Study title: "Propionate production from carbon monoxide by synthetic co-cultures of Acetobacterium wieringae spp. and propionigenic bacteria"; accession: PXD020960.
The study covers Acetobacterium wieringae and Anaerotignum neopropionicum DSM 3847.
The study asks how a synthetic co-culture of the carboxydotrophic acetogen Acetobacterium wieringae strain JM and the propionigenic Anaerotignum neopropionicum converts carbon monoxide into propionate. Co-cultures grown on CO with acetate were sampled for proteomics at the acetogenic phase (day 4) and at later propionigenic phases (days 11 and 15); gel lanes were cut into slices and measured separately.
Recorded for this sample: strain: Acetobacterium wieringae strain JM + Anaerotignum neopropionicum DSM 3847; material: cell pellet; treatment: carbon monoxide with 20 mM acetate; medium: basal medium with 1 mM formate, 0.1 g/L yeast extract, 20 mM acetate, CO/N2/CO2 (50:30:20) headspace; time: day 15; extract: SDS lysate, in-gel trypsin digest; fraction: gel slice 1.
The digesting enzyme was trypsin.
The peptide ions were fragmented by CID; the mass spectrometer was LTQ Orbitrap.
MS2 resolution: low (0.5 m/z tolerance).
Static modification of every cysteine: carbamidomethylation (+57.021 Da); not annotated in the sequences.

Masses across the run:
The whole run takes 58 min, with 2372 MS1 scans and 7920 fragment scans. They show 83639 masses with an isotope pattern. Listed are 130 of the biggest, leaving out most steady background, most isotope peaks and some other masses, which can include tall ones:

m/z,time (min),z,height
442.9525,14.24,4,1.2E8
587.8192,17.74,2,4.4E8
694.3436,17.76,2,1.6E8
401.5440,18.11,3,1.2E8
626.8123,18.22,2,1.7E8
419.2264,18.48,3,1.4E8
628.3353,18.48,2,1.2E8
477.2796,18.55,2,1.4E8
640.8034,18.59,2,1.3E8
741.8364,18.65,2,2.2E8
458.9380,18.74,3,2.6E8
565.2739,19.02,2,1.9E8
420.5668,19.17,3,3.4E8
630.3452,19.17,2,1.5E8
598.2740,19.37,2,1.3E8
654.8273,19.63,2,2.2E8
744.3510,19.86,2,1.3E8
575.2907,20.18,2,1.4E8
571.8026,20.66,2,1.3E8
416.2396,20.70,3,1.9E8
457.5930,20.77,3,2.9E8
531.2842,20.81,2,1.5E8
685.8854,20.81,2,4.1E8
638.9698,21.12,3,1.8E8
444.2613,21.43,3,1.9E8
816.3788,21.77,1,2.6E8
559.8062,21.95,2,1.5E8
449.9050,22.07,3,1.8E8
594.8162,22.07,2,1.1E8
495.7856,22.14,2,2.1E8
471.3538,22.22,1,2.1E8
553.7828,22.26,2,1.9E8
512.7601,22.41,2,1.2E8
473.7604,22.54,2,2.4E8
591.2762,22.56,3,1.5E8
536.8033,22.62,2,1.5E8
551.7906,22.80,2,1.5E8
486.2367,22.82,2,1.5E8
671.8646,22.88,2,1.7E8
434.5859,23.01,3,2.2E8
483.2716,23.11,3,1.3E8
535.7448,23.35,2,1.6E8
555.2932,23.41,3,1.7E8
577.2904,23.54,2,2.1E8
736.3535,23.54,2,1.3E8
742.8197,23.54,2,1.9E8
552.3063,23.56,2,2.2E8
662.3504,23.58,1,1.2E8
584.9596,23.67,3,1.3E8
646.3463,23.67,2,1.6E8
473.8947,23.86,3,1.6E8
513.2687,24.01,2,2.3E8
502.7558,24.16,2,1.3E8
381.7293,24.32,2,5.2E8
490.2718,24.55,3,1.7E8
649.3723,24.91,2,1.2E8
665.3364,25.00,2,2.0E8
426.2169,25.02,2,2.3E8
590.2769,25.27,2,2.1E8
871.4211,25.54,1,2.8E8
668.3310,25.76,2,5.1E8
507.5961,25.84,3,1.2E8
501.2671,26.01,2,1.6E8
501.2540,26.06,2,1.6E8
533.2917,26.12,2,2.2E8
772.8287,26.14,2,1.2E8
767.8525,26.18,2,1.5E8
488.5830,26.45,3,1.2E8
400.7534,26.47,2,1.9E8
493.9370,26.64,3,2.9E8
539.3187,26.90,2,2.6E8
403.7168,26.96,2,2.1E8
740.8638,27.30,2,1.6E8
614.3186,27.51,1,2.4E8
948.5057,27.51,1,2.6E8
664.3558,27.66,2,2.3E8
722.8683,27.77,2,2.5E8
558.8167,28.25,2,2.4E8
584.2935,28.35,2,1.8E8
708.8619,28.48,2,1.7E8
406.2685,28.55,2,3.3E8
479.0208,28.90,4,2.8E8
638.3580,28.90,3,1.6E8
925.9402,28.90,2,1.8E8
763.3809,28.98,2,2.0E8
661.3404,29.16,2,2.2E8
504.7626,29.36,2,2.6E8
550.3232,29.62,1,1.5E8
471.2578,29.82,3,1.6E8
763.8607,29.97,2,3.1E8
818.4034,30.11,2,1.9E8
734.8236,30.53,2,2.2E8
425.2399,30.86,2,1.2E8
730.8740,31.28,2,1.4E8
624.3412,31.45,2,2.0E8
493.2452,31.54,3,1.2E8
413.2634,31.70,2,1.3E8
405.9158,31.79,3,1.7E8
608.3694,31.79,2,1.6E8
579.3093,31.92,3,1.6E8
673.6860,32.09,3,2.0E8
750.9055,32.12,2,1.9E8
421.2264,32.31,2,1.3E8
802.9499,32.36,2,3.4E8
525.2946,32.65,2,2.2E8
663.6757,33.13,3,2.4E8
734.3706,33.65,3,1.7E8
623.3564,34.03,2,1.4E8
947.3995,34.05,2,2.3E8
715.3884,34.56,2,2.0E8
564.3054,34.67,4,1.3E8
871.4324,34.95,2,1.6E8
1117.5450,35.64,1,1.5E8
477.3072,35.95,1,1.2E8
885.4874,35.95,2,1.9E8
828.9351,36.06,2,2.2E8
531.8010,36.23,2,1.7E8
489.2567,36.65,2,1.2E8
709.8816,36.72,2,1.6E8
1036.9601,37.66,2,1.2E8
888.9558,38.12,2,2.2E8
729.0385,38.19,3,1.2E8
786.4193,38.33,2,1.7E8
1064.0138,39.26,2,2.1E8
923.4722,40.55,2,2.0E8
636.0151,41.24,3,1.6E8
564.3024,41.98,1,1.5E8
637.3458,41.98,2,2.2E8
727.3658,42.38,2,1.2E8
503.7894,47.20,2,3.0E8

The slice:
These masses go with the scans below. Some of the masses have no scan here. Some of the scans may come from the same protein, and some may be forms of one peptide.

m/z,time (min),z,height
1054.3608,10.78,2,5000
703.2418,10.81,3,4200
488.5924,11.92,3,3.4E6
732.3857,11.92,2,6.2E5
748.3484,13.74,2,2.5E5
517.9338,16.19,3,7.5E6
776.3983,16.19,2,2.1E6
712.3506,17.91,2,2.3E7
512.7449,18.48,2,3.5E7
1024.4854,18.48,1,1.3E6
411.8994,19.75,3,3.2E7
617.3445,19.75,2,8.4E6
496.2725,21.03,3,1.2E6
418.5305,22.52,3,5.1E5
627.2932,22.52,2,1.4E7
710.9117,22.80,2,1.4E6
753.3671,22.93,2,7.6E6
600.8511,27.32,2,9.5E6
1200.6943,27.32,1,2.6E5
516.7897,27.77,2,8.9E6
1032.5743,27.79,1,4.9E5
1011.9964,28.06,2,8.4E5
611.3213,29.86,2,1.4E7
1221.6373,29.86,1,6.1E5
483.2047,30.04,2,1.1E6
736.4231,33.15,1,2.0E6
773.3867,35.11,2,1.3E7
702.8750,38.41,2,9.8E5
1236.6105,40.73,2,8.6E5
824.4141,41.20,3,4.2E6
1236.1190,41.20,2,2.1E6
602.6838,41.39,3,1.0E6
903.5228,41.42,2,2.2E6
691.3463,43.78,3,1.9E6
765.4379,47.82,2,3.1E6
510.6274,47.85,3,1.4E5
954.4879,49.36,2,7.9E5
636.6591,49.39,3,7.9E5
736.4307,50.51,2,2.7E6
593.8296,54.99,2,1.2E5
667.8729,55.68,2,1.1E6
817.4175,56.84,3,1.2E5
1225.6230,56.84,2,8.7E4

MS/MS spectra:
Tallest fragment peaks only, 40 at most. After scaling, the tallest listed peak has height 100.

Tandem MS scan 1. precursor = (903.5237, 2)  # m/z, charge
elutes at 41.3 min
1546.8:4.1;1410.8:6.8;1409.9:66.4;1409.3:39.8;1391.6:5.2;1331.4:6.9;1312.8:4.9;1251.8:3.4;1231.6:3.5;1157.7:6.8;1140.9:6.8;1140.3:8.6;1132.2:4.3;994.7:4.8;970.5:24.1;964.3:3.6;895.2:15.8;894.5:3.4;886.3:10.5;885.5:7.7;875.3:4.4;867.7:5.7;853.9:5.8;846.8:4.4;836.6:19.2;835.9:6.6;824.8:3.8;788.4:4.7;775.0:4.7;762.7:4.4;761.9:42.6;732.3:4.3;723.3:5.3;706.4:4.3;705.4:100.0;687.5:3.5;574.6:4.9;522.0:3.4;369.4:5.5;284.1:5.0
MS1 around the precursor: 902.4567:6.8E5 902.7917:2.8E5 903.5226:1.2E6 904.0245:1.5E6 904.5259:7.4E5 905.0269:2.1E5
Proposed peptide: IAVIPGDGIGPEIVGASIK (confident)
From: 3-isopropylmalate dehydrogenase (leuB, A0ABY6HBA0, Acetobacterium wieringae)
Marked peaks: b3+ (284.1) | a4+ (369.4) | y7+ (687.5) | y15++ or b8-H2O+ (705.4) | b8+ (723.3) | y16++ (761.9) | b9+ (836.6) | b10-H2O+ (875.3) | prec-H2O++ (894.5) | y10+ (970.5) | y12+ (1140.3) | y14+ (1312.8) | y15-H2O+ (1391.6) | y15+ (1409.9) | y15+ isotope (1410.8) | b17+ (1546.8)

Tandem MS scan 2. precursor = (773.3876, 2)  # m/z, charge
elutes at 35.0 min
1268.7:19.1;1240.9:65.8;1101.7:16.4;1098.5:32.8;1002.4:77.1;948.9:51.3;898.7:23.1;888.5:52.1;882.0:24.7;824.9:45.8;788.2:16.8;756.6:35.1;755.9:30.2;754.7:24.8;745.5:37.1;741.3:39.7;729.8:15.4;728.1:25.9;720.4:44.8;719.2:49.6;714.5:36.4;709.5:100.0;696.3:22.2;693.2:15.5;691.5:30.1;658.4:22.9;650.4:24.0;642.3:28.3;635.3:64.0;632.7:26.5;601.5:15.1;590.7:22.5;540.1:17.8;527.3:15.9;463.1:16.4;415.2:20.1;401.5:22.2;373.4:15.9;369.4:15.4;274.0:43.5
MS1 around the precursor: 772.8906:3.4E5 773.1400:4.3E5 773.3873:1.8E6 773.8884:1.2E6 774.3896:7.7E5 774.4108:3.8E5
Proposed peptide: LMEAVGLIECDPAK (fairly confident)
From: D-methionine-binding lipoprotein MetQ (metQ, A0A136WEB0, Anaerotignum neopropionicum)
Marked peaks: b6+ (601.5) | y12-H2O++ (642.3) | b7-H2O+ (696.3) | b7+ (714.5) | y6+ (719.2) | y9+ (1002.4) | b10-H2O+ (1098.5) | y10+ (1101.7)

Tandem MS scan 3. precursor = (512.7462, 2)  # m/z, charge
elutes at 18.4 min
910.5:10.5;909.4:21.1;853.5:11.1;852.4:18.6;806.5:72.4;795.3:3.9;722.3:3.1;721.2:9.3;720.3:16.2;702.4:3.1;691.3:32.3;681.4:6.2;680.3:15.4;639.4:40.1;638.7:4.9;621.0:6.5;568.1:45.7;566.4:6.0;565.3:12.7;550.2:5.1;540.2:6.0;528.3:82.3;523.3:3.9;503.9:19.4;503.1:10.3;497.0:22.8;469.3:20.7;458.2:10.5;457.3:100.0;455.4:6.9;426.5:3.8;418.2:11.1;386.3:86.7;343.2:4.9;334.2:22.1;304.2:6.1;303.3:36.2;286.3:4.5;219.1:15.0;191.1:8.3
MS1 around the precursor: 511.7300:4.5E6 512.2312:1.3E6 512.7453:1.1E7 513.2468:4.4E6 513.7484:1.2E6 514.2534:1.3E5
Proposed peptide: FADYAAPNR (confident)
From: D-methionine-binding lipoprotein MetQ (metQ, A0A136WEB0, Anaerotignum neopropionicum)
Marked peaks: a2+ (191.1) | b2+ (219.1) | b3+ (334.2) | y3+ (386.3) | y4+ (457.3) | y4+ isotope (458.2) | a4+ (469.3) | b4+ (497.0) | prec-H2O++ (503.9) | y5+ (528.3) | a5+ (540.2) | b5-H2O+ (550.2) | b5+ (568.1) | b6+ (639.4) | y6+ (691.3) | y7+ (806.5)

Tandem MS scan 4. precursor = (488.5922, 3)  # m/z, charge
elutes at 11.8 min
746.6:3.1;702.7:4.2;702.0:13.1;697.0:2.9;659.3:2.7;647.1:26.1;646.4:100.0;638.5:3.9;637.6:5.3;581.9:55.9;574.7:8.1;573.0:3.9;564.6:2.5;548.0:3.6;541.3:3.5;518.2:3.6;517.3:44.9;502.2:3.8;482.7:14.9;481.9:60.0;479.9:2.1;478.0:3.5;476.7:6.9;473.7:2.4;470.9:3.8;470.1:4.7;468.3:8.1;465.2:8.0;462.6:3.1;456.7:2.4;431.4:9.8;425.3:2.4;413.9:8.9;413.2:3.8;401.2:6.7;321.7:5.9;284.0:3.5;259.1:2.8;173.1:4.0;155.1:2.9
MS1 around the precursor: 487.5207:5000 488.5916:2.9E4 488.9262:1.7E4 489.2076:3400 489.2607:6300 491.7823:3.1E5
Proposed peptide: ATEEAPARPAPTPR (confident)
From: 4-hydroxy-3-methylbut-2-enyl diphosphate reductase (ispH, A0A1F2PHE8, Acetobacterium wieringae)
Marked peaks: b2-H2O+ (155.1) | b2+ (173.1) | b4-H2O+ (413.2) | b8++ (413.9) | b4+ or y12+++ (431.4) | y13+++ (465.2) | y9++ (481.9) | b5+ (502.2) | y10++ (517.3) | y5+ (541.3) | y11++ (581.9) | y12++ (646.4) | y13++ (697.0)

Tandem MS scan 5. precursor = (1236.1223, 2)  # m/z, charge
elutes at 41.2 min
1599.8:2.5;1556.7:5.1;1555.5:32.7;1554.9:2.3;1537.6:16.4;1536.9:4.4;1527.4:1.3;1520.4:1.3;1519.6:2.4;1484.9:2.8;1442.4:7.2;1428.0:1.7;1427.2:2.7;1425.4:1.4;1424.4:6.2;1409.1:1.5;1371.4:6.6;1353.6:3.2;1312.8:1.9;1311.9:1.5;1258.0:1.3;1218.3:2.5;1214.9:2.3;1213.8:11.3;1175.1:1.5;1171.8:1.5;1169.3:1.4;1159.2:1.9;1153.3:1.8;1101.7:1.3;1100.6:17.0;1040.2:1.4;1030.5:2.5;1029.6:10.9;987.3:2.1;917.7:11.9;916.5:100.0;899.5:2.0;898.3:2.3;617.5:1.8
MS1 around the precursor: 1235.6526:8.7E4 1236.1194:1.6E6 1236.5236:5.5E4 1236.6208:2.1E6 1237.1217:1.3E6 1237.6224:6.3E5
Proposed peptide: ISSVEDIQDGDVIAIPSDLTNGGR (fairly confident)
From: D-methionine-binding lipoprotein MetQ (metQ, A0A136WEB0, Anaerotignum neopropionicum)
Marked peaks: y9-H2O+ (898.3) | y9+ (916.5) | b9+ (987.3) | y10+ (1029.6) | y10+ isotope (1030.5) | y11+ (1100.6) | y11+ isotope (1101.7) | y12+ (1213.8) | y12+ isotope (1214.9) | b13-H2O+ (1353.6) | b13+ (1371.4) | b14+ (1442.4) | y15+ (1484.9) | b15-H2O+ (1537.6) | b15+ (1555.5) | b15+ isotope (1556.7) | y16+ (1599.8)

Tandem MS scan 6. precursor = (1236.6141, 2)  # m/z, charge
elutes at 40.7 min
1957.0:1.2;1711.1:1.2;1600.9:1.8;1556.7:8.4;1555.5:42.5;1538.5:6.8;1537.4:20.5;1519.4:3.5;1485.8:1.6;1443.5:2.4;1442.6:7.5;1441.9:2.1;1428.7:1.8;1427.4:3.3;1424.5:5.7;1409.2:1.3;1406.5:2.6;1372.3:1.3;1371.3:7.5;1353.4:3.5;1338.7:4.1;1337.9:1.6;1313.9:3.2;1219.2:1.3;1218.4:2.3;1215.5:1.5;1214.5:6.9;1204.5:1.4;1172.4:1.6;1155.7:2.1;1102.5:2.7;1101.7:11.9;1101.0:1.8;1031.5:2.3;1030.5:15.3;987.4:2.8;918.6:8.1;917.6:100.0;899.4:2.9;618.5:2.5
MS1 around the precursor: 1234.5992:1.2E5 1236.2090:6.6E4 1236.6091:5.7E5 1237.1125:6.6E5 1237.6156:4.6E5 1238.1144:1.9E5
Against scan 5, the neutral mass is about 0.98 Da heavier. Recurring here: scan 5's b9+, b14+ and b15+.
Proposed peptide: ISSVEDIQDGDVIAIPSDLTN(deam)GGR (leaning)
From: D-methionine-binding lipoprotein MetQ (metQ, A0A136WEB0, Anaerotignum neopropionicum), if the peptide is right
Marked peaks: y6+ (618.5) | y9-H2O+ (899.4) | y9+ (917.6) | y9+ isotope (918.6) | b9+ (987.4) | y10+ (1030.5) | y10+ isotope (1031.5) | y11+ (1101.7) | y11+ isotope (1102.5) | y12+ (1214.5) | y12+ isotope (1215.5) | y13+ (1313.9) | b14-H2O+ (1424.5) | b14+ (1442.6) | b14+ isotope (1443.5) | b15+ (1555.5)

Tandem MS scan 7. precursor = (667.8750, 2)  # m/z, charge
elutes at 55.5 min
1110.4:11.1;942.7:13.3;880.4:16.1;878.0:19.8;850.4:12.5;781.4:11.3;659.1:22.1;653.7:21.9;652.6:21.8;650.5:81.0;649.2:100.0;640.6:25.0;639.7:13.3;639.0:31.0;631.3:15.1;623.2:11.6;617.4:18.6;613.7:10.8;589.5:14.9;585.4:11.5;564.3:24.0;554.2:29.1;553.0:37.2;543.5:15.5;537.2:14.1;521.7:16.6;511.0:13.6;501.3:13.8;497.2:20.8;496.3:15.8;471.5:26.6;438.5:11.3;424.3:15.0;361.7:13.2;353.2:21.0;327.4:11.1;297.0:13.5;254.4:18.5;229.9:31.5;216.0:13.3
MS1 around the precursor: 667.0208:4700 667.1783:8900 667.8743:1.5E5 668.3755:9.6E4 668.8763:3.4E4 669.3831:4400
Proposed peptide: unassigned

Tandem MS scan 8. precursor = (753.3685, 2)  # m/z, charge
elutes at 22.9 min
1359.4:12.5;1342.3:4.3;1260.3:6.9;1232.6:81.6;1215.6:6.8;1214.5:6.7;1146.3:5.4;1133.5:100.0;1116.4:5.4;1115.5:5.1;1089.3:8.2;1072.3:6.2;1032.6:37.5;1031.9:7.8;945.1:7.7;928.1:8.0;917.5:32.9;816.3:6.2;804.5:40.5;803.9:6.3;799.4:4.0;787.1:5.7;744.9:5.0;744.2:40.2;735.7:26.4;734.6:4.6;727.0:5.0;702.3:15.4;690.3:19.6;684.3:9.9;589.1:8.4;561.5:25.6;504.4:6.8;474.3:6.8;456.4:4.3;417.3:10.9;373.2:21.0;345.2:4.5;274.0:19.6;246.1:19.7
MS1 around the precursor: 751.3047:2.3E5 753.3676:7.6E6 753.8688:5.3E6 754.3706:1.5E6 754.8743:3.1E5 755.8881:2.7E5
Proposed peptide: CIVTDLNEGSGNVK (confident)
From: 4-hydroxy-3-methylbut-2-enyl diphosphate reductase (ispH, A0A1F2PHE8, Acetobacterium wieringae)
Marked peaks: y2+ or a2+ (246.1) | b2+ (274.0) | a3+ (345.2) | b3+ (373.2) | y4+ (417.3) | b4-H2O+ (456.4) | b4+ (474.3) | y5+ (504.4) | y6+ or a5+ (561.5) | b5+ (589.1) | b6-H2O+ (684.3) | y7+ (690.3) | b6+ (702.3) | prec-H2O++ (744.2) | b7-NH3+ (799.4) | y8+ (804.5) | b7+ (816.3) | y9+ (917.5) | y10+ (1032.6) | b10-NH3+ (1072.3) | b10+ (1089.3) | y11-H2O+ (1115.5) | y11-NH3+ (1116.4) | y11+ (1133.5) | b11+ (1146.3) | y12-H2O+ (1214.5) | y12-NH3+ (1215.6) | y12+ (1232.6) | b12+ (1260.3) | b13+ (1359.4)

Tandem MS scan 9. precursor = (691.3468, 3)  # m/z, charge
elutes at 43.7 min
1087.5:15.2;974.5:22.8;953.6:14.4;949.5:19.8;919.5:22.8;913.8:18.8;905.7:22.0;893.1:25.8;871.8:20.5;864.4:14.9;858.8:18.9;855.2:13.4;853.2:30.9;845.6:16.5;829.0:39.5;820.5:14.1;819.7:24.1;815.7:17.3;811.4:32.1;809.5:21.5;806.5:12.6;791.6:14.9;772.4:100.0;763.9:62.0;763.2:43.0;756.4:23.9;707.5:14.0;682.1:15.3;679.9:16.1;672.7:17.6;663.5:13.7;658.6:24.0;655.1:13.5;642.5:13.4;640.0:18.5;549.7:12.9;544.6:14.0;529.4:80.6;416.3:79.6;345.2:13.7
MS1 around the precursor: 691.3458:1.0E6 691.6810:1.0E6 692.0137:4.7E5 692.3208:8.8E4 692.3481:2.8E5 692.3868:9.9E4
Proposed peptide: SFDMHNLELNDNLLAVAR (confident)
From: D-3-phosphoglycerate dehydrogenase (CLNEO_00450, A0A136WHU5, Anaerotignum neopropionicum)
Marked peaks: y3+ (345.2) | y4+ (416.3) | y5+ (529.4) | b9++ (544.6) | y6+ (642.5) | y7+ (756.4) | b13++ (772.4) | b14++ (829.0) | b7+ (845.6) | y15-H2O++ (853.2) | b15++ (864.4) | y16++ (919.5) | b17++ (949.5) | b8+ (974.5) | b9+ (1087.5)

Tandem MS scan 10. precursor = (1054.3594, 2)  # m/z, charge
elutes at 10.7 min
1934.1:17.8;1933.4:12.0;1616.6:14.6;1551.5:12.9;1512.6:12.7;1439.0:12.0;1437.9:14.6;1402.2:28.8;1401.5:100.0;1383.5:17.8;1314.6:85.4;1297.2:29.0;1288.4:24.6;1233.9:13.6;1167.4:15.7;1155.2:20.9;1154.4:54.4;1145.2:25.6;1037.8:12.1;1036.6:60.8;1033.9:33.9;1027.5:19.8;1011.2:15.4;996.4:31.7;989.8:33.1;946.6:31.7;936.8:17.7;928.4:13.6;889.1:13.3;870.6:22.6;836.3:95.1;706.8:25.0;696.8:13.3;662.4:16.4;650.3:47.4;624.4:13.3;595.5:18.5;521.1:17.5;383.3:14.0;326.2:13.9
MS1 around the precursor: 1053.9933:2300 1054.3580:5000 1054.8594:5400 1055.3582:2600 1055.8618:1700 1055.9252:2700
Proposed peptide: SEDCSQSCGTCGEECADR (confident)
From: Iron-sulfur cluster carrier protein (LNN31_14680, A0ABY6HBY4, Acetobacterium wieringae)
Marked peaks: y4+ (521.1) | y5+ (650.3) | y7+ (836.3) | y15++ (889.1) | y16++ (946.6) | y8+ (996.4) | b9+ or y17++ (1011.2) | y10+ (1154.4) | y10+ isotope (1155.2) | y11+ (1314.6) | y12-H2O+ (1383.5) | y12+ (1401.5) | y13-NH3+ (1512.6) | y14+ (1616.6) | b17+ (1933.4)

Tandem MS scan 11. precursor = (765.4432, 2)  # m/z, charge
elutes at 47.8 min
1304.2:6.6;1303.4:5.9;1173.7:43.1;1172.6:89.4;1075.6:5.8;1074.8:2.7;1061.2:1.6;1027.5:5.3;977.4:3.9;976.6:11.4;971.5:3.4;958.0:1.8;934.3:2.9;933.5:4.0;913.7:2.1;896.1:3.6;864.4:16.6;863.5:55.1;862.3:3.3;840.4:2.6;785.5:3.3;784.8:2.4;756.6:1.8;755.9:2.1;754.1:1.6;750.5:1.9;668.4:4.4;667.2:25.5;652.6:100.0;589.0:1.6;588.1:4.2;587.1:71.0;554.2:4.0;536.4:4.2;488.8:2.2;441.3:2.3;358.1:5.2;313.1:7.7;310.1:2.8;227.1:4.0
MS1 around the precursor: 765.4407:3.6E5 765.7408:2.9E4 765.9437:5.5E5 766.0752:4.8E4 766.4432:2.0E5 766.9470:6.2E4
Proposed peptide: LLMPVIPEETFIK (fairly confident)
From: Branched-chain-amino-acid aminotransferase (ilvE_2, A0A1F2PGB5, Acetobacterium wieringae)
Marked peaks: b2+ (227.1) | b3+ (358.1) | y8++ (488.8) | b5-H2O+ (536.4) | b5+ (554.2) | y10++ (587.1) | y11++ (652.6) | b6+ (667.2) | b6+ isotope (668.4) | y7+ (863.5) | y7+ isotope (864.4) | y8+ (976.6) | y8+ isotope (977.4) | y9+ (1075.6) | y10+ (1172.6) | y10+ isotope (1173.7)

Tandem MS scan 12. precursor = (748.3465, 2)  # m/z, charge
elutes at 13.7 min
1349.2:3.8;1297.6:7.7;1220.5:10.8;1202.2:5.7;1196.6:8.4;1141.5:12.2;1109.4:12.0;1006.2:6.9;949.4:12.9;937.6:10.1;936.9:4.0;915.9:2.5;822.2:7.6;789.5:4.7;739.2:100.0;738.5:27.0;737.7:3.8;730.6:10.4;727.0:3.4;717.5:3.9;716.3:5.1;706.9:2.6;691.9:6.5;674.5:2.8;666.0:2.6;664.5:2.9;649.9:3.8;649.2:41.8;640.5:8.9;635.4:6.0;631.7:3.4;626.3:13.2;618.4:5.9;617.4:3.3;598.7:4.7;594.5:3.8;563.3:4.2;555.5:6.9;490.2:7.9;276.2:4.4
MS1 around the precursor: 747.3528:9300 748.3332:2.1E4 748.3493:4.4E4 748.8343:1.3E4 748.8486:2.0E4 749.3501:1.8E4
Proposed peptide: VVTSCCGNQTIEK (confident)
From: Pyrimidine-specific ribonucleoside hydrolase RihA (rihA_2, A0A136WFF1, Anaerotignum neopropionicum)
Marked peaks: y2+ (276.2) | y4+ (490.2) | y9++ (555.5) | y5+ (618.4) | y11-H2O++ (640.5) | y11++ (649.2) | prec-H2O++ (739.2) | y7+ (789.5) | y8+ (949.4) | b9+ (1006.2) | y9+ (1109.4) | y10+ (1196.6) | b11+ (1220.5) | y11+ (1297.6)

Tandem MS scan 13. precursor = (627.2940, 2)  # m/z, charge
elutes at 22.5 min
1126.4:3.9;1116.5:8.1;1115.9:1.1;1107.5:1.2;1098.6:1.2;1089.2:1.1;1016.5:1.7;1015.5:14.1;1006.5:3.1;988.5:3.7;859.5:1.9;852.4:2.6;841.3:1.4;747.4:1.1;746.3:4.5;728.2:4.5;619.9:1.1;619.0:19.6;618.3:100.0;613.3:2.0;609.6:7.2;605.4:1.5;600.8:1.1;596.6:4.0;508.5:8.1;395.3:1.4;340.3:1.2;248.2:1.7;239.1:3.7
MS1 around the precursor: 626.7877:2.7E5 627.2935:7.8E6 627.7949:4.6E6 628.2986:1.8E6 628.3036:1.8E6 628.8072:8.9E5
Proposed peptide: HTYNDDLFTK (confident)
From: D-3-phosphoglycerate dehydrogenase (CLNEO_00450, A0A136WHU5, Anaerotignum neopropionicum)
Marked peaks: b2+ (239.1) | y2+ (248.2) | y4+ or y8++ (508.5) | prec-H2O++ (618.3) | b6-H2O+ (728.2) | b6+ (746.3) | b6+ isotope (747.4) | b7-H2O+ (841.3) | y7+ (852.4) | b8-H2O+ (988.5) | b8+ (1006.5) | y8+ (1015.5) | y8+ isotope (1016.5) | b9+ (1107.5) | y9+ (1116.5)

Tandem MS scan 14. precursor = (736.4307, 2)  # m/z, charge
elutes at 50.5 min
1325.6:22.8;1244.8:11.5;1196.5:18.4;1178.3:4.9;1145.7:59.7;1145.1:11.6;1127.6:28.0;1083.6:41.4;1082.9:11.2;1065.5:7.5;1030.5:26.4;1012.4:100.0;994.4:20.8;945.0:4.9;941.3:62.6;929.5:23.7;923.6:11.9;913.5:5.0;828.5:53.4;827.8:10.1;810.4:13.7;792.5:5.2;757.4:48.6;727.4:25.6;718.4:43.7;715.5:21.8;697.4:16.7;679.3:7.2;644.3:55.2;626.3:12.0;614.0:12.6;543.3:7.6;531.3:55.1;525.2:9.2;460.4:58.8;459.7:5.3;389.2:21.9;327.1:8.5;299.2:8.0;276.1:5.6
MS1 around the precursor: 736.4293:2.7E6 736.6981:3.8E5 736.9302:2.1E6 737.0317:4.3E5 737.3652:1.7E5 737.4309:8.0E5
Proposed peptide: GGLVDTTALLAALEK (fairly confident)
From: D-3-phosphoglycerate dehydrogenase (CLNEO_00450, A0A136WHU5, Anaerotignum neopropionicum)
Marked peaks: y2+ (276.1) | a4+ (299.2) | b4+ (327.1) | y3+ (389.2) | y4+ (460.4) | b6-H2O+ (525.2) | y5+ (531.3) | b6+ (543.3) | y12-H2O++ (614.0) | b7-H2O+ or y6-H2O+ (626.3) | y6+ or b7+ (644.3) | y13++ (679.3) | b8-H2O+ (697.4) | b8+ (715.5) | prec-H2O++ (727.4) | y7+ (757.4) | b9-H2O+ (810.4) | y8+ (828.5) | a10+ (913.5) | b10-H2O+ (923.6) | y9+ (929.5) | b10+ (941.3) | b11-H2O+ (994.4) | b11+ (1012.4) | y10+ (1030.5) | b12-H2O+ (1065.5) | b12+ (1083.6) | y11-H2O+ (1127.6) | y11+ (1145.7) | b13+ (1196.5) | y12+ (1244.8) | b14+ (1325.6)

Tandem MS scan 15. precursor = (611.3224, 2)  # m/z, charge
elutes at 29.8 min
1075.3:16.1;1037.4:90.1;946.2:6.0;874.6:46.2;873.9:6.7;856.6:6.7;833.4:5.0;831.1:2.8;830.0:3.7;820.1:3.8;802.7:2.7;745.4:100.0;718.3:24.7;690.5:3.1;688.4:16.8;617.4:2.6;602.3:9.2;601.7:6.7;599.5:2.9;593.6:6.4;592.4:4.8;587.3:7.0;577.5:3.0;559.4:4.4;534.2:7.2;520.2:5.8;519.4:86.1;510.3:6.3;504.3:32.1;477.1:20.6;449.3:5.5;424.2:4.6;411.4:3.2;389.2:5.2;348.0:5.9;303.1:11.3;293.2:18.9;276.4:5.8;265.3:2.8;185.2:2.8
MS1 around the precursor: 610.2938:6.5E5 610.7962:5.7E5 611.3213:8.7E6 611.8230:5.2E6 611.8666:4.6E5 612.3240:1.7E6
Proposed peptide: ALYEGAIDLEK (confident)
From: 1-(5-phosphoribosyl)-5-[(5-phosphoribosylamino)methylideneamino] imidazole-4-carboxamide isomerase (hisA, A0A5D0WX05, Acetobacterium wieringae)
Marked peaks: b2+ (185.2) | y2+ (276.4) | b3+ (348.0) | y3+ (389.2) | a4+ (449.3) | b4+ (477.1) | y4+ (504.3) | y9++ (519.4) | b5+ (534.2) | b6-H2O+ (587.3) | prec-H2O++ (602.3) | y5+ (617.4) | y6+ (688.4) | b7+ (718.3) | y7+ (745.4) | b8+ (833.4) | y8-H2O+ (856.6) | y8+ (874.6) | y9+ (1037.4) | b10+ (1075.3)

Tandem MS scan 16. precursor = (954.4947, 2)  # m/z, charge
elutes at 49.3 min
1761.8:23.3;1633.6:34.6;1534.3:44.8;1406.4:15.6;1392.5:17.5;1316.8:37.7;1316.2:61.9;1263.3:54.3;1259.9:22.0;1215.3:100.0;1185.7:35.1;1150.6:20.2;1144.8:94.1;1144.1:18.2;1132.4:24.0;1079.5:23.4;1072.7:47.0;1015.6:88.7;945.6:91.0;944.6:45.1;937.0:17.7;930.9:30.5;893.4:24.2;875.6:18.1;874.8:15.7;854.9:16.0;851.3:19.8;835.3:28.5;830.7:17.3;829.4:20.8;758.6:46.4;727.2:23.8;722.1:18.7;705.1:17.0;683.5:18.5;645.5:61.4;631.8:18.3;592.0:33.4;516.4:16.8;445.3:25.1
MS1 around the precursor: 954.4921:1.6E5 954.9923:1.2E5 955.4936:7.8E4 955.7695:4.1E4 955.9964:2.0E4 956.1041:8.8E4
Proposed peptide: YSLDLTAEADAIEAAVQK (fairly confident)
From: 3-isopropylmalate dehydrogenase (leuB, A0ABY6HBA0, Acetobacterium wieringae)
Marked peaks: y4+ (445.3) | y5+ (516.4) | y6+ (645.5) | y7+ (758.6) | y8+ (829.4) | b8-H2O+ (875.6) | b8+ (893.4) | y9+ (944.6) | prec-H2O++ (945.6) | y10+ (1015.6) | b10+ (1079.5) | b11-H2O+ (1132.4) | y11+ (1144.8) | b11+ (1150.6) | y12+ (1215.3) | y13+ (1316.8) | b13+ (1392.5) | b16+ (1633.6) | b17+ (1761.8)

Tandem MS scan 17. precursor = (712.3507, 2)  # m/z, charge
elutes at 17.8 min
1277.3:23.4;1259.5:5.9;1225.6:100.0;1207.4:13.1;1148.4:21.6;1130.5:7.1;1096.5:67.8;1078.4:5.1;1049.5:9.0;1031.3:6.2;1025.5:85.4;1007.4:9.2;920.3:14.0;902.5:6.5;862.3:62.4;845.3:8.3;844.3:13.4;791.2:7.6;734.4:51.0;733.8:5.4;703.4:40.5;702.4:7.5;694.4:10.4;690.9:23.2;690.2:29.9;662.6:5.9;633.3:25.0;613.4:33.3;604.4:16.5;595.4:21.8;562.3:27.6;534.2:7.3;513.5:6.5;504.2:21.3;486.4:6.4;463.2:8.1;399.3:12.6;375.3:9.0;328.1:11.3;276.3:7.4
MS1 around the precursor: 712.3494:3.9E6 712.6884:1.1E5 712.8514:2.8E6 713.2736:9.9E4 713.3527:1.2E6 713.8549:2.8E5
Proposed peptide: VVEAYQTEEVEK (confident)
From: D-methionine-binding lipoprotein MetQ (metQ, A0A136WEB0, Anaerotignum neopropionicum)
Marked peaks: y2+ (276.3) | b3+ (328.1) | y3+ (375.3) | b4+ (399.3) | y4-H2O+ (486.4) | y4+ (504.2) | y8++ (513.5) | a5+ (534.2) | b5+ (562.3) | y10-H2O++ (604.4) | y10++ (613.4) | y5+ (633.3) | y11++ (662.6) | b6+ (690.2) | prec-H2O++ (703.4) | y6+ (734.4) | b7+ (791.2) | y7-H2O+ (844.3) | y7-H2O+ isotope (845.3) | y7+ (862.3) | b8-H2O+ (902.5) | b8+ (920.3) | y8-H2O+ (1007.4) | y8+ (1025.5) | b9-H2O+ (1031.3) | b9+ (1049.5) | y9-H2O+ (1078.4) | y9+ (1096.5) | b10-H2O+ (1130.5) | b10+ (1148.4) | y10-H2O+ (1207.4) | y10+ (1225.6) | b11-H2O+ (1259.5)

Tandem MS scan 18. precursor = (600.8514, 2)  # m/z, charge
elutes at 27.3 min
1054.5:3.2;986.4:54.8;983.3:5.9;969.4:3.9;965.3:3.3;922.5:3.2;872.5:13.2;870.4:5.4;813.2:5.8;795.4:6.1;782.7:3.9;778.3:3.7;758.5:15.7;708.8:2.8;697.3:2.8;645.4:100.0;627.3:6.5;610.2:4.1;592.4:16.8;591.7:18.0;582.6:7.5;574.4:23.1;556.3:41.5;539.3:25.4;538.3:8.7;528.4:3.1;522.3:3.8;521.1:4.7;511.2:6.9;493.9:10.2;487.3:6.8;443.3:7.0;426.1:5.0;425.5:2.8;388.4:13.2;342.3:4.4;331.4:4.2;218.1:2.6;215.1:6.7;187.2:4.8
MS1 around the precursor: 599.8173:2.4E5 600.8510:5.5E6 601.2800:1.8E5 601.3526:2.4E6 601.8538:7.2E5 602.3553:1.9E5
Proposed peptide: TLNNIASVGLAK (confident)
From: D-3-phosphoglycerate dehydrogenase (CLNEO_00450, A0A136WHU5, Anaerotignum neopropionicum)
Marked peaks: a2+ (187.2) | b2+ (215.1) | y2+ (218.1) | y4+ (388.4) | b4-NH3+ (426.1) | b4+ (443.3) | y5+ (487.3) | y10++ (493.9) | a5+ (528.4) | b5-H2O+ (538.3) | b5-NH3+ (539.3) | b5+ (556.3) | y6+ (574.4) | prec-H2O++ (591.7) | b6-NH3+ (610.2) | y7+ (645.4) | b7-NH3+ (697.3) | y8+ (758.5) | b8-H2O+ (795.4) | b9+ (870.4) | y9+ (872.5) | y10+ (986.4) | b11+ (1054.5)

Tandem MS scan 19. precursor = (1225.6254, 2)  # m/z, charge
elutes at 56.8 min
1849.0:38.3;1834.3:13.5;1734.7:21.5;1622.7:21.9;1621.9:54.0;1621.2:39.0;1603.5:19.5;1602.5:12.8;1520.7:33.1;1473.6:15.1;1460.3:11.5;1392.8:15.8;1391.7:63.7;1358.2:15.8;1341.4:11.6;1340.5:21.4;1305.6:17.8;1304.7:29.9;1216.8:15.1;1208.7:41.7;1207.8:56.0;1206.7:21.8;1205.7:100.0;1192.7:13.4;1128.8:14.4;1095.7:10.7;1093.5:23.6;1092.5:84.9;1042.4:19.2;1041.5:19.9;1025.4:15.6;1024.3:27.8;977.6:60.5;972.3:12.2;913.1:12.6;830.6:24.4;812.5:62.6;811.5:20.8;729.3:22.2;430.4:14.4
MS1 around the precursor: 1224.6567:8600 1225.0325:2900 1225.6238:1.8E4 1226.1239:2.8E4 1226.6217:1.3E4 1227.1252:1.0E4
Proposed peptide: QEQSENLTESVLDFTEGIGIIK (confident)
From: Putative multidrug export ATP-binding/permease protein (CLNEO_22010, A0A136WDB1, Anaerotignum neopropionicum)
Marked peaks: y4+ (430.4) | y7+ (729.3) | b7-H2O+ or y15++ (811.5) | y8-H2O+ or b7-NH3+ (812.5) | y8+ (830.6) | y9+ (977.6) | y19-H2O++ (1024.3) | b9-H2O+ (1041.5) | y10+ (1092.5) | y10+ isotope (1093.5) | y11+ (1205.7) | y11+ isotope (1206.7) | prec-H2O++ (1216.8) | y12+ (1304.7) | y12+ isotope (1305.6) | b12-H2O+ (1340.5) | b12-H2O+ isotope (1341.4) | y13+ (1391.7) | y13+ isotope (1392.8) | b13+ (1473.6) | y14+ (1520.7) | y15+ (1621.9) | y16+ (1734.7) | y17+ (1849.0)

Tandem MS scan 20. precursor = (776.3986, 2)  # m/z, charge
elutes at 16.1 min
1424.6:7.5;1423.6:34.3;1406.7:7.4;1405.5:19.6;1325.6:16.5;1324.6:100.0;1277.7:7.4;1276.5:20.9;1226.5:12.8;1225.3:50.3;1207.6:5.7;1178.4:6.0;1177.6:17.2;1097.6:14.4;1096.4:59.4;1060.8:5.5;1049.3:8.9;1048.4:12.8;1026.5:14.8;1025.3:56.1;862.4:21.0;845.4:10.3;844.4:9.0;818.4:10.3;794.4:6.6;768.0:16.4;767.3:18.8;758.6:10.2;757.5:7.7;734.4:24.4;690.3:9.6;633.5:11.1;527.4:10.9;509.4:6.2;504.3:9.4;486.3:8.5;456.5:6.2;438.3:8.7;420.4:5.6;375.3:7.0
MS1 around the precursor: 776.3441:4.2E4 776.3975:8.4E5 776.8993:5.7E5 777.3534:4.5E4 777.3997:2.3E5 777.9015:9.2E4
Against scan 17, this peptide measures about 128.10 Da heavier. Shared peaks include that scan's y3+, y4+, y5+, y6+, y7+, y8+, y9+ and y10+. Moved by the same mass: that scan's b4+ to 527.4 (b5+ here), b5+ to 690.3 (b6+ here), b6+ to 818.4 (b7+ here), b8+ to 1048.4 (b9+ here), b9+ to 1177.6 (b10+ here).
Proposed peptide: KVVEAYQTEEVEK (confident)
From: D-methionine-binding lipoprotein MetQ (metQ, A0A136WEB0, Anaerotignum neopropionicum)
Marked peaks: y3+ (375.3) | b4-H2O+ (438.3) | y4-H2O+ (486.3) | y4+ (504.3) | b5-H2O+ (509.4) | b5+ (527.4) | y5+ (633.5) | b6+ (690.3) | y6+ (734.4) | prec-H2O++ (767.3) | b7+ (818.4) | y7-H2O+ (844.4) | y7-NH3+ (845.4) | y7+ (862.4) | y8+ (1025.3) | b9+ (1048.4) | b9+ isotope (1049.3) | y9+ (1096.4) | y9+ isotope (1097.6) | b10+ (1177.6) | b10+ isotope (1178.4) | y10-H2O+ (1207.6) | y10+ (1225.3) | y10+ isotope (1226.5) | b11+ (1276.5) | b11+ isotope (1277.7) | y11+ (1324.6) | y11+ isotope (1325.6) | b12+ (1405.5) | y12-NH3+ (1406.7) | y12+ (1423.6) | y12+ isotope (1424.6)

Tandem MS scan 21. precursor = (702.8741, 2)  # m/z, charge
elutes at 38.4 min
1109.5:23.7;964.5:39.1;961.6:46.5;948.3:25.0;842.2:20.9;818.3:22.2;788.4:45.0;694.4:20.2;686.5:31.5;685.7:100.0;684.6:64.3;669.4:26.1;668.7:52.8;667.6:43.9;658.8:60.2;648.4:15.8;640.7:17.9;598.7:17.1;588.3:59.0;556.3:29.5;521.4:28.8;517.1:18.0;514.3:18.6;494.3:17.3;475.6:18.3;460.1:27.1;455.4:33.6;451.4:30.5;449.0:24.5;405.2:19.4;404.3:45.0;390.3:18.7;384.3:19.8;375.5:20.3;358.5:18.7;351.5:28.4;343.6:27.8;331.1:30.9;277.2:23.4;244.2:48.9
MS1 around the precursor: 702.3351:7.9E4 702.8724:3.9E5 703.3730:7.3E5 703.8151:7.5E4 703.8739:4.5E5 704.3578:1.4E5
Proposed peptide: no peptide assigned

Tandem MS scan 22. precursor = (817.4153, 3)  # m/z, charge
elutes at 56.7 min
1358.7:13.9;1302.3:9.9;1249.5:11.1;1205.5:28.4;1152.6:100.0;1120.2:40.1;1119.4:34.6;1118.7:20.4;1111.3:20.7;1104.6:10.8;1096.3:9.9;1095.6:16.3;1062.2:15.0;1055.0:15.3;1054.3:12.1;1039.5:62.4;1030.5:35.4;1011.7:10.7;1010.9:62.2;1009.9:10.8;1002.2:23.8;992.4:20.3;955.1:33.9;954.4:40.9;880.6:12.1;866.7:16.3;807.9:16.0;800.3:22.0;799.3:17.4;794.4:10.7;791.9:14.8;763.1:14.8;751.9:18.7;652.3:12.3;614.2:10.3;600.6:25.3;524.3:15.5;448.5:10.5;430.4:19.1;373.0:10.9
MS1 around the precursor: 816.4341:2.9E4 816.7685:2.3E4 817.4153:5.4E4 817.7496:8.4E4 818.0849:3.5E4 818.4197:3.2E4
Proposed peptide: QEQSENLTESVLDFTEGIGIIK (tentative)
From: Putative multidrug export ATP-binding/permease protein (CLNEO_22010, A0A136WDB1, Anaerotignum neopropionicum), if the peptide is right
Marked peaks: y4+ (430.4) | y6+ (600.6) | b11-H2O++ (614.2) | y14-H2O++ (751.9) | b17++ (954.4) | b18-H2O++ (1002.2) | b18++ (1010.9) | b19-H2O++ (1030.5) | b19++ (1039.5) | b20++ (1096.3) | b21++ (1152.6) | b12+ (1358.7)

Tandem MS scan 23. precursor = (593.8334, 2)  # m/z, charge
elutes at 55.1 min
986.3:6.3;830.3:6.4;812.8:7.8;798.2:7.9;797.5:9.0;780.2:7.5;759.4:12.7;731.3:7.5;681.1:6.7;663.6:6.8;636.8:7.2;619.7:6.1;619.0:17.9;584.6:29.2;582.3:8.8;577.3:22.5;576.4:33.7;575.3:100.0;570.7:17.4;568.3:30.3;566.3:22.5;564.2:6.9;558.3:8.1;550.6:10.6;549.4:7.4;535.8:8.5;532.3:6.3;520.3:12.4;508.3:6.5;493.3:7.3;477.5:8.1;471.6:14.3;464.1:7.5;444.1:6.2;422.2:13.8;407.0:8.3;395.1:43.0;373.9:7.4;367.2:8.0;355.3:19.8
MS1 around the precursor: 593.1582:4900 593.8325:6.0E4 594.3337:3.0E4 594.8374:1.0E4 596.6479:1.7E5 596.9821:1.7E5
Proposed peptide: no confident match

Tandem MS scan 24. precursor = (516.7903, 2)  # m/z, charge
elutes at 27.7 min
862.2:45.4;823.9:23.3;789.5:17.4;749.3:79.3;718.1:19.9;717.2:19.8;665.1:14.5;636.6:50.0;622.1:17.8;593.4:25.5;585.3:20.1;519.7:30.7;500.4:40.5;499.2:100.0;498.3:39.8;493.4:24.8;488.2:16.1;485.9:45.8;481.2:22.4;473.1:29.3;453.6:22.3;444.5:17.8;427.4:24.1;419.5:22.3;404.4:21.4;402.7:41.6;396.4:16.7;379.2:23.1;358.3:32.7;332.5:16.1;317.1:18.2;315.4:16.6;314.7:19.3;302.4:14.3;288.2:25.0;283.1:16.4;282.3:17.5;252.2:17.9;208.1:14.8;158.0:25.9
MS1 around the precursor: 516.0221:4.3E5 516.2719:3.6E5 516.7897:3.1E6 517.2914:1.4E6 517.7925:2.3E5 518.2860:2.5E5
Proposed peptide: GIIIDYNPK (confident)
From: 4-hydroxy-3-methylbut-2-enyl diphosphate reductase (ispH, A0A1F2PHE8, Acetobacterium wieringae)
Marked peaks: y3+ (358.3) | b4-H2O+ (379.2) | y8++ (488.2) | y5+ (636.6) | y6+ (749.3) | b7+ (789.5) | y7+ (862.2)

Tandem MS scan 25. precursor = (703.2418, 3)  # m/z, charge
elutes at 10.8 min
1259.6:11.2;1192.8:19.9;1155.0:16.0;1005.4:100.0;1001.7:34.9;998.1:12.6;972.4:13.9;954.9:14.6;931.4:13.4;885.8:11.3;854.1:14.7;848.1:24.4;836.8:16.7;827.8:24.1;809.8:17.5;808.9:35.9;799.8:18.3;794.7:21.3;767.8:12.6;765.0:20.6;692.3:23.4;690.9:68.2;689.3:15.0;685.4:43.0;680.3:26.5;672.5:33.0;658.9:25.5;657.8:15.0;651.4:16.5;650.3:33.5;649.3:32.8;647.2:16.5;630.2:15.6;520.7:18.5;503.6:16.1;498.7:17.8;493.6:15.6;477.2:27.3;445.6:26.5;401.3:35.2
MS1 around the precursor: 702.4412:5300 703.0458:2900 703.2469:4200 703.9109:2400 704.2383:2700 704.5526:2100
Proposed peptide: SEDCSQSCGTCGEECADR (fairly confident)
From: Iron-sulfur cluster carrier protein (LNN31_14680, A0ABY6HBY4, Acetobacterium wieringae)
Marked peaks: y4-H2O+ (503.6) | y5+ (650.3) | y5+ isotope (651.4) | b14++ or b7+ (794.7) | y14++ (808.9) | y7+ (836.8)

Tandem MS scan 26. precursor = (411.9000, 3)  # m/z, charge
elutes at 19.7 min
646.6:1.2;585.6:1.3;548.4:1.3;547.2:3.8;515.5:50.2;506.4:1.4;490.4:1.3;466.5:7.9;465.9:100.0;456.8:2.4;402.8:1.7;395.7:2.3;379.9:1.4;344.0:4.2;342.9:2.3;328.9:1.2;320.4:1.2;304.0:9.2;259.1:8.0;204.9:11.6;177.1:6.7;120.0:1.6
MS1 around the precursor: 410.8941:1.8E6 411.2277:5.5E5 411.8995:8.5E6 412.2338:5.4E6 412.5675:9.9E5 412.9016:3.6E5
Proposed peptide: GFVPTKQDITK (fairly confident)
From: D-methionine-binding lipoprotein MetQ (metQ, A0A136WEB0, Anaerotignum neopropionicum)
Marked peaks: a2+ (177.1) | b2+ (204.9) | b3+ (304.0) | y8-H2O++ (456.8) | y8++ (465.9) | y9++ (515.5)

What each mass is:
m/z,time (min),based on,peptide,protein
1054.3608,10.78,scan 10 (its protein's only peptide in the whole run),SEDCSQSCGTCGEECADR,Iron-sulfur cluster carrier protein (A0ABY6HBY4) (rests on one peptide)
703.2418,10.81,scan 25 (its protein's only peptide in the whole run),SEDCSQSCGTCGEECADR,Iron-sulfur cluster carrier protein (A0ABY6HBY4) (rests on one peptide)
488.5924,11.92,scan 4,ATEEAPARPAPTPR,ispH
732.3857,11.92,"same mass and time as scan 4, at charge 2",ATEEAPARPAPTPR,ispH
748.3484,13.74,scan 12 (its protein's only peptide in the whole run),VVTSCCGNQTIEK,Pyrimidine-specific ribonucleoside hydrolase RihA (A0A136WFF1) (rests on one peptide)
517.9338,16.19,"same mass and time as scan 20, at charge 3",KVVEAYQTEEVEK,metQ
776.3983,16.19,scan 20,KVVEAYQTEEVEK,metQ
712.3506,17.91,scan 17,VVEAYQTEEVEK,metQ
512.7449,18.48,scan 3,FADYAAPNR,metQ
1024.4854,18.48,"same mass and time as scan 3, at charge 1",FADYAAPNR,metQ
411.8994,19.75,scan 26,GFVPTKQDITK,metQ
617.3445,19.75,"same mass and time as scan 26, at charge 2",GFVPTKQDITK,metQ
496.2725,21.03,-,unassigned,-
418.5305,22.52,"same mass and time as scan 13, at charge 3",HTYNDDLFTK,D-3-phosphoglycerate dehydrogenase (A0A136WHU5)
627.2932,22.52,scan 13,HTYNDDLFTK,D-3-phosphoglycerate dehydrogenase (A0A136WHU5)
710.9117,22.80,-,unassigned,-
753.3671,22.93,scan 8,CIVTDLNEGSGNVK,ispH
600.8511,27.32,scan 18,TLNNIASVGLAK,D-3-phosphoglycerate dehydrogenase (A0A136WHU5)
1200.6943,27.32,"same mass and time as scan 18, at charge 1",TLNNIASVGLAK,D-3-phosphoglycerate dehydrogenase (A0A136WHU5)
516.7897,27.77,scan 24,GIIIDYNPK,ispH
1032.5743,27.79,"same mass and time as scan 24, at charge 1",GIIIDYNPK,ispH
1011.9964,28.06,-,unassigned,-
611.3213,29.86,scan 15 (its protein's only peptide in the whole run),ALYEGAIDLEK,hisA (rests on one peptide)
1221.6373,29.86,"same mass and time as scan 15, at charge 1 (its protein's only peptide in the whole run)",ALYEGAIDLEK,hisA (rests on one peptide)
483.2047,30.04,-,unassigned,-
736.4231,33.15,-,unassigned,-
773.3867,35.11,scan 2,LMEAVGLIECDPAK,metQ
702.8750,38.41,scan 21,unassigned,-
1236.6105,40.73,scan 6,ISSVEDIQDGDVIAIPSDLTN(deam)GGR (uncertain),"metQ, if the peptide is right"
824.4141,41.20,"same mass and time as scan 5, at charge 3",ISSVEDIQDGDVIAIPSDLTNGGR,metQ
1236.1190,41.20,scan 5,ISSVEDIQDGDVIAIPSDLTNGGR,metQ
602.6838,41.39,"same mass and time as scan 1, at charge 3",IAVIPGDGIGPEIVGASIK,leuB
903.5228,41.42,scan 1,IAVIPGDGIGPEIVGASIK,leuB
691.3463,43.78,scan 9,SFDMHNLELNDNLLAVAR,D-3-phosphoglycerate dehydrogenase (A0A136WHU5)
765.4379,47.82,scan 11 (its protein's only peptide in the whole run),LLMPVIPEETFIK,Branched-chain-amino-acid aminotransferase (A0A1F2PGB5) (rests on one peptide)
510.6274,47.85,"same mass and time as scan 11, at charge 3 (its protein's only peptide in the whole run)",LLMPVIPEETFIK,Branched-chain-amino-acid aminotransferase (A0A1F2PGB5) (rests on one peptide)
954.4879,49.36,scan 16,YSLDLTAEADAIEAAVQK,leuB
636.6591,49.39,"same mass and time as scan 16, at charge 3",YSLDLTAEADAIEAAVQK,leuB
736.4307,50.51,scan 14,GGLVDTTALLAALEK,D-3-phosphoglycerate dehydrogenase (A0A136WHU5)
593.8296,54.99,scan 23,unassigned,-
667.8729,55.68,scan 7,unassigned,-
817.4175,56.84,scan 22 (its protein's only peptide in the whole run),QEQSENLTESVLDFTEGIGIIK (uncertain),"Putative multidrug export ATP-binding/permease protein (A0A136WDB1), if the peptide is right (rests on one peptide)"
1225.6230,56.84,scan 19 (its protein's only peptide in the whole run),QEQSENLTESVLDFTEGIGIIK,Putative multidrug export ATP-binding/permease protein (A0A136WDB1) (rests on one peptide)

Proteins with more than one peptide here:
- Scans 1 and 16: 2 peptides of 3-isopropylmalate dehydrogenase (leuB, A0ABY6HBA0, Acetobacterium wieringae). These scans cover residues 5-23 and 304-321 of its 353 residues.
- Scans 2, 3, 5, 17, 20 and 26: 6 peptides of D-methionine-binding lipoprotein MetQ (metQ, A0A136WEB0, Anaerotignum neopropionicum). These scans cover residues 78-86, 135-158, 162-186 and 264-276 of its 292 residues. Scan 6 may belong here too.
- Scans 4, 8 and 24: 3 peptides of 4-hydroxy-3-methylbut-2-enyl diphosphate reductase (ispH, A0A1F2PHE8, Acetobacterium wieringae). These scans cover residues 386-399, 470-478 and 670-683 of its 751 residues.
- Scans 9, 13, 14 and 18: 4 peptides of D-3-phosphoglycerate dehydrogenase (CLNEO_00450, A0A136WHU5, Anaerotignum neopropionicum). These scans cover residues 6-17, 39-56, 209-218 and 231-245 of its 389 residues.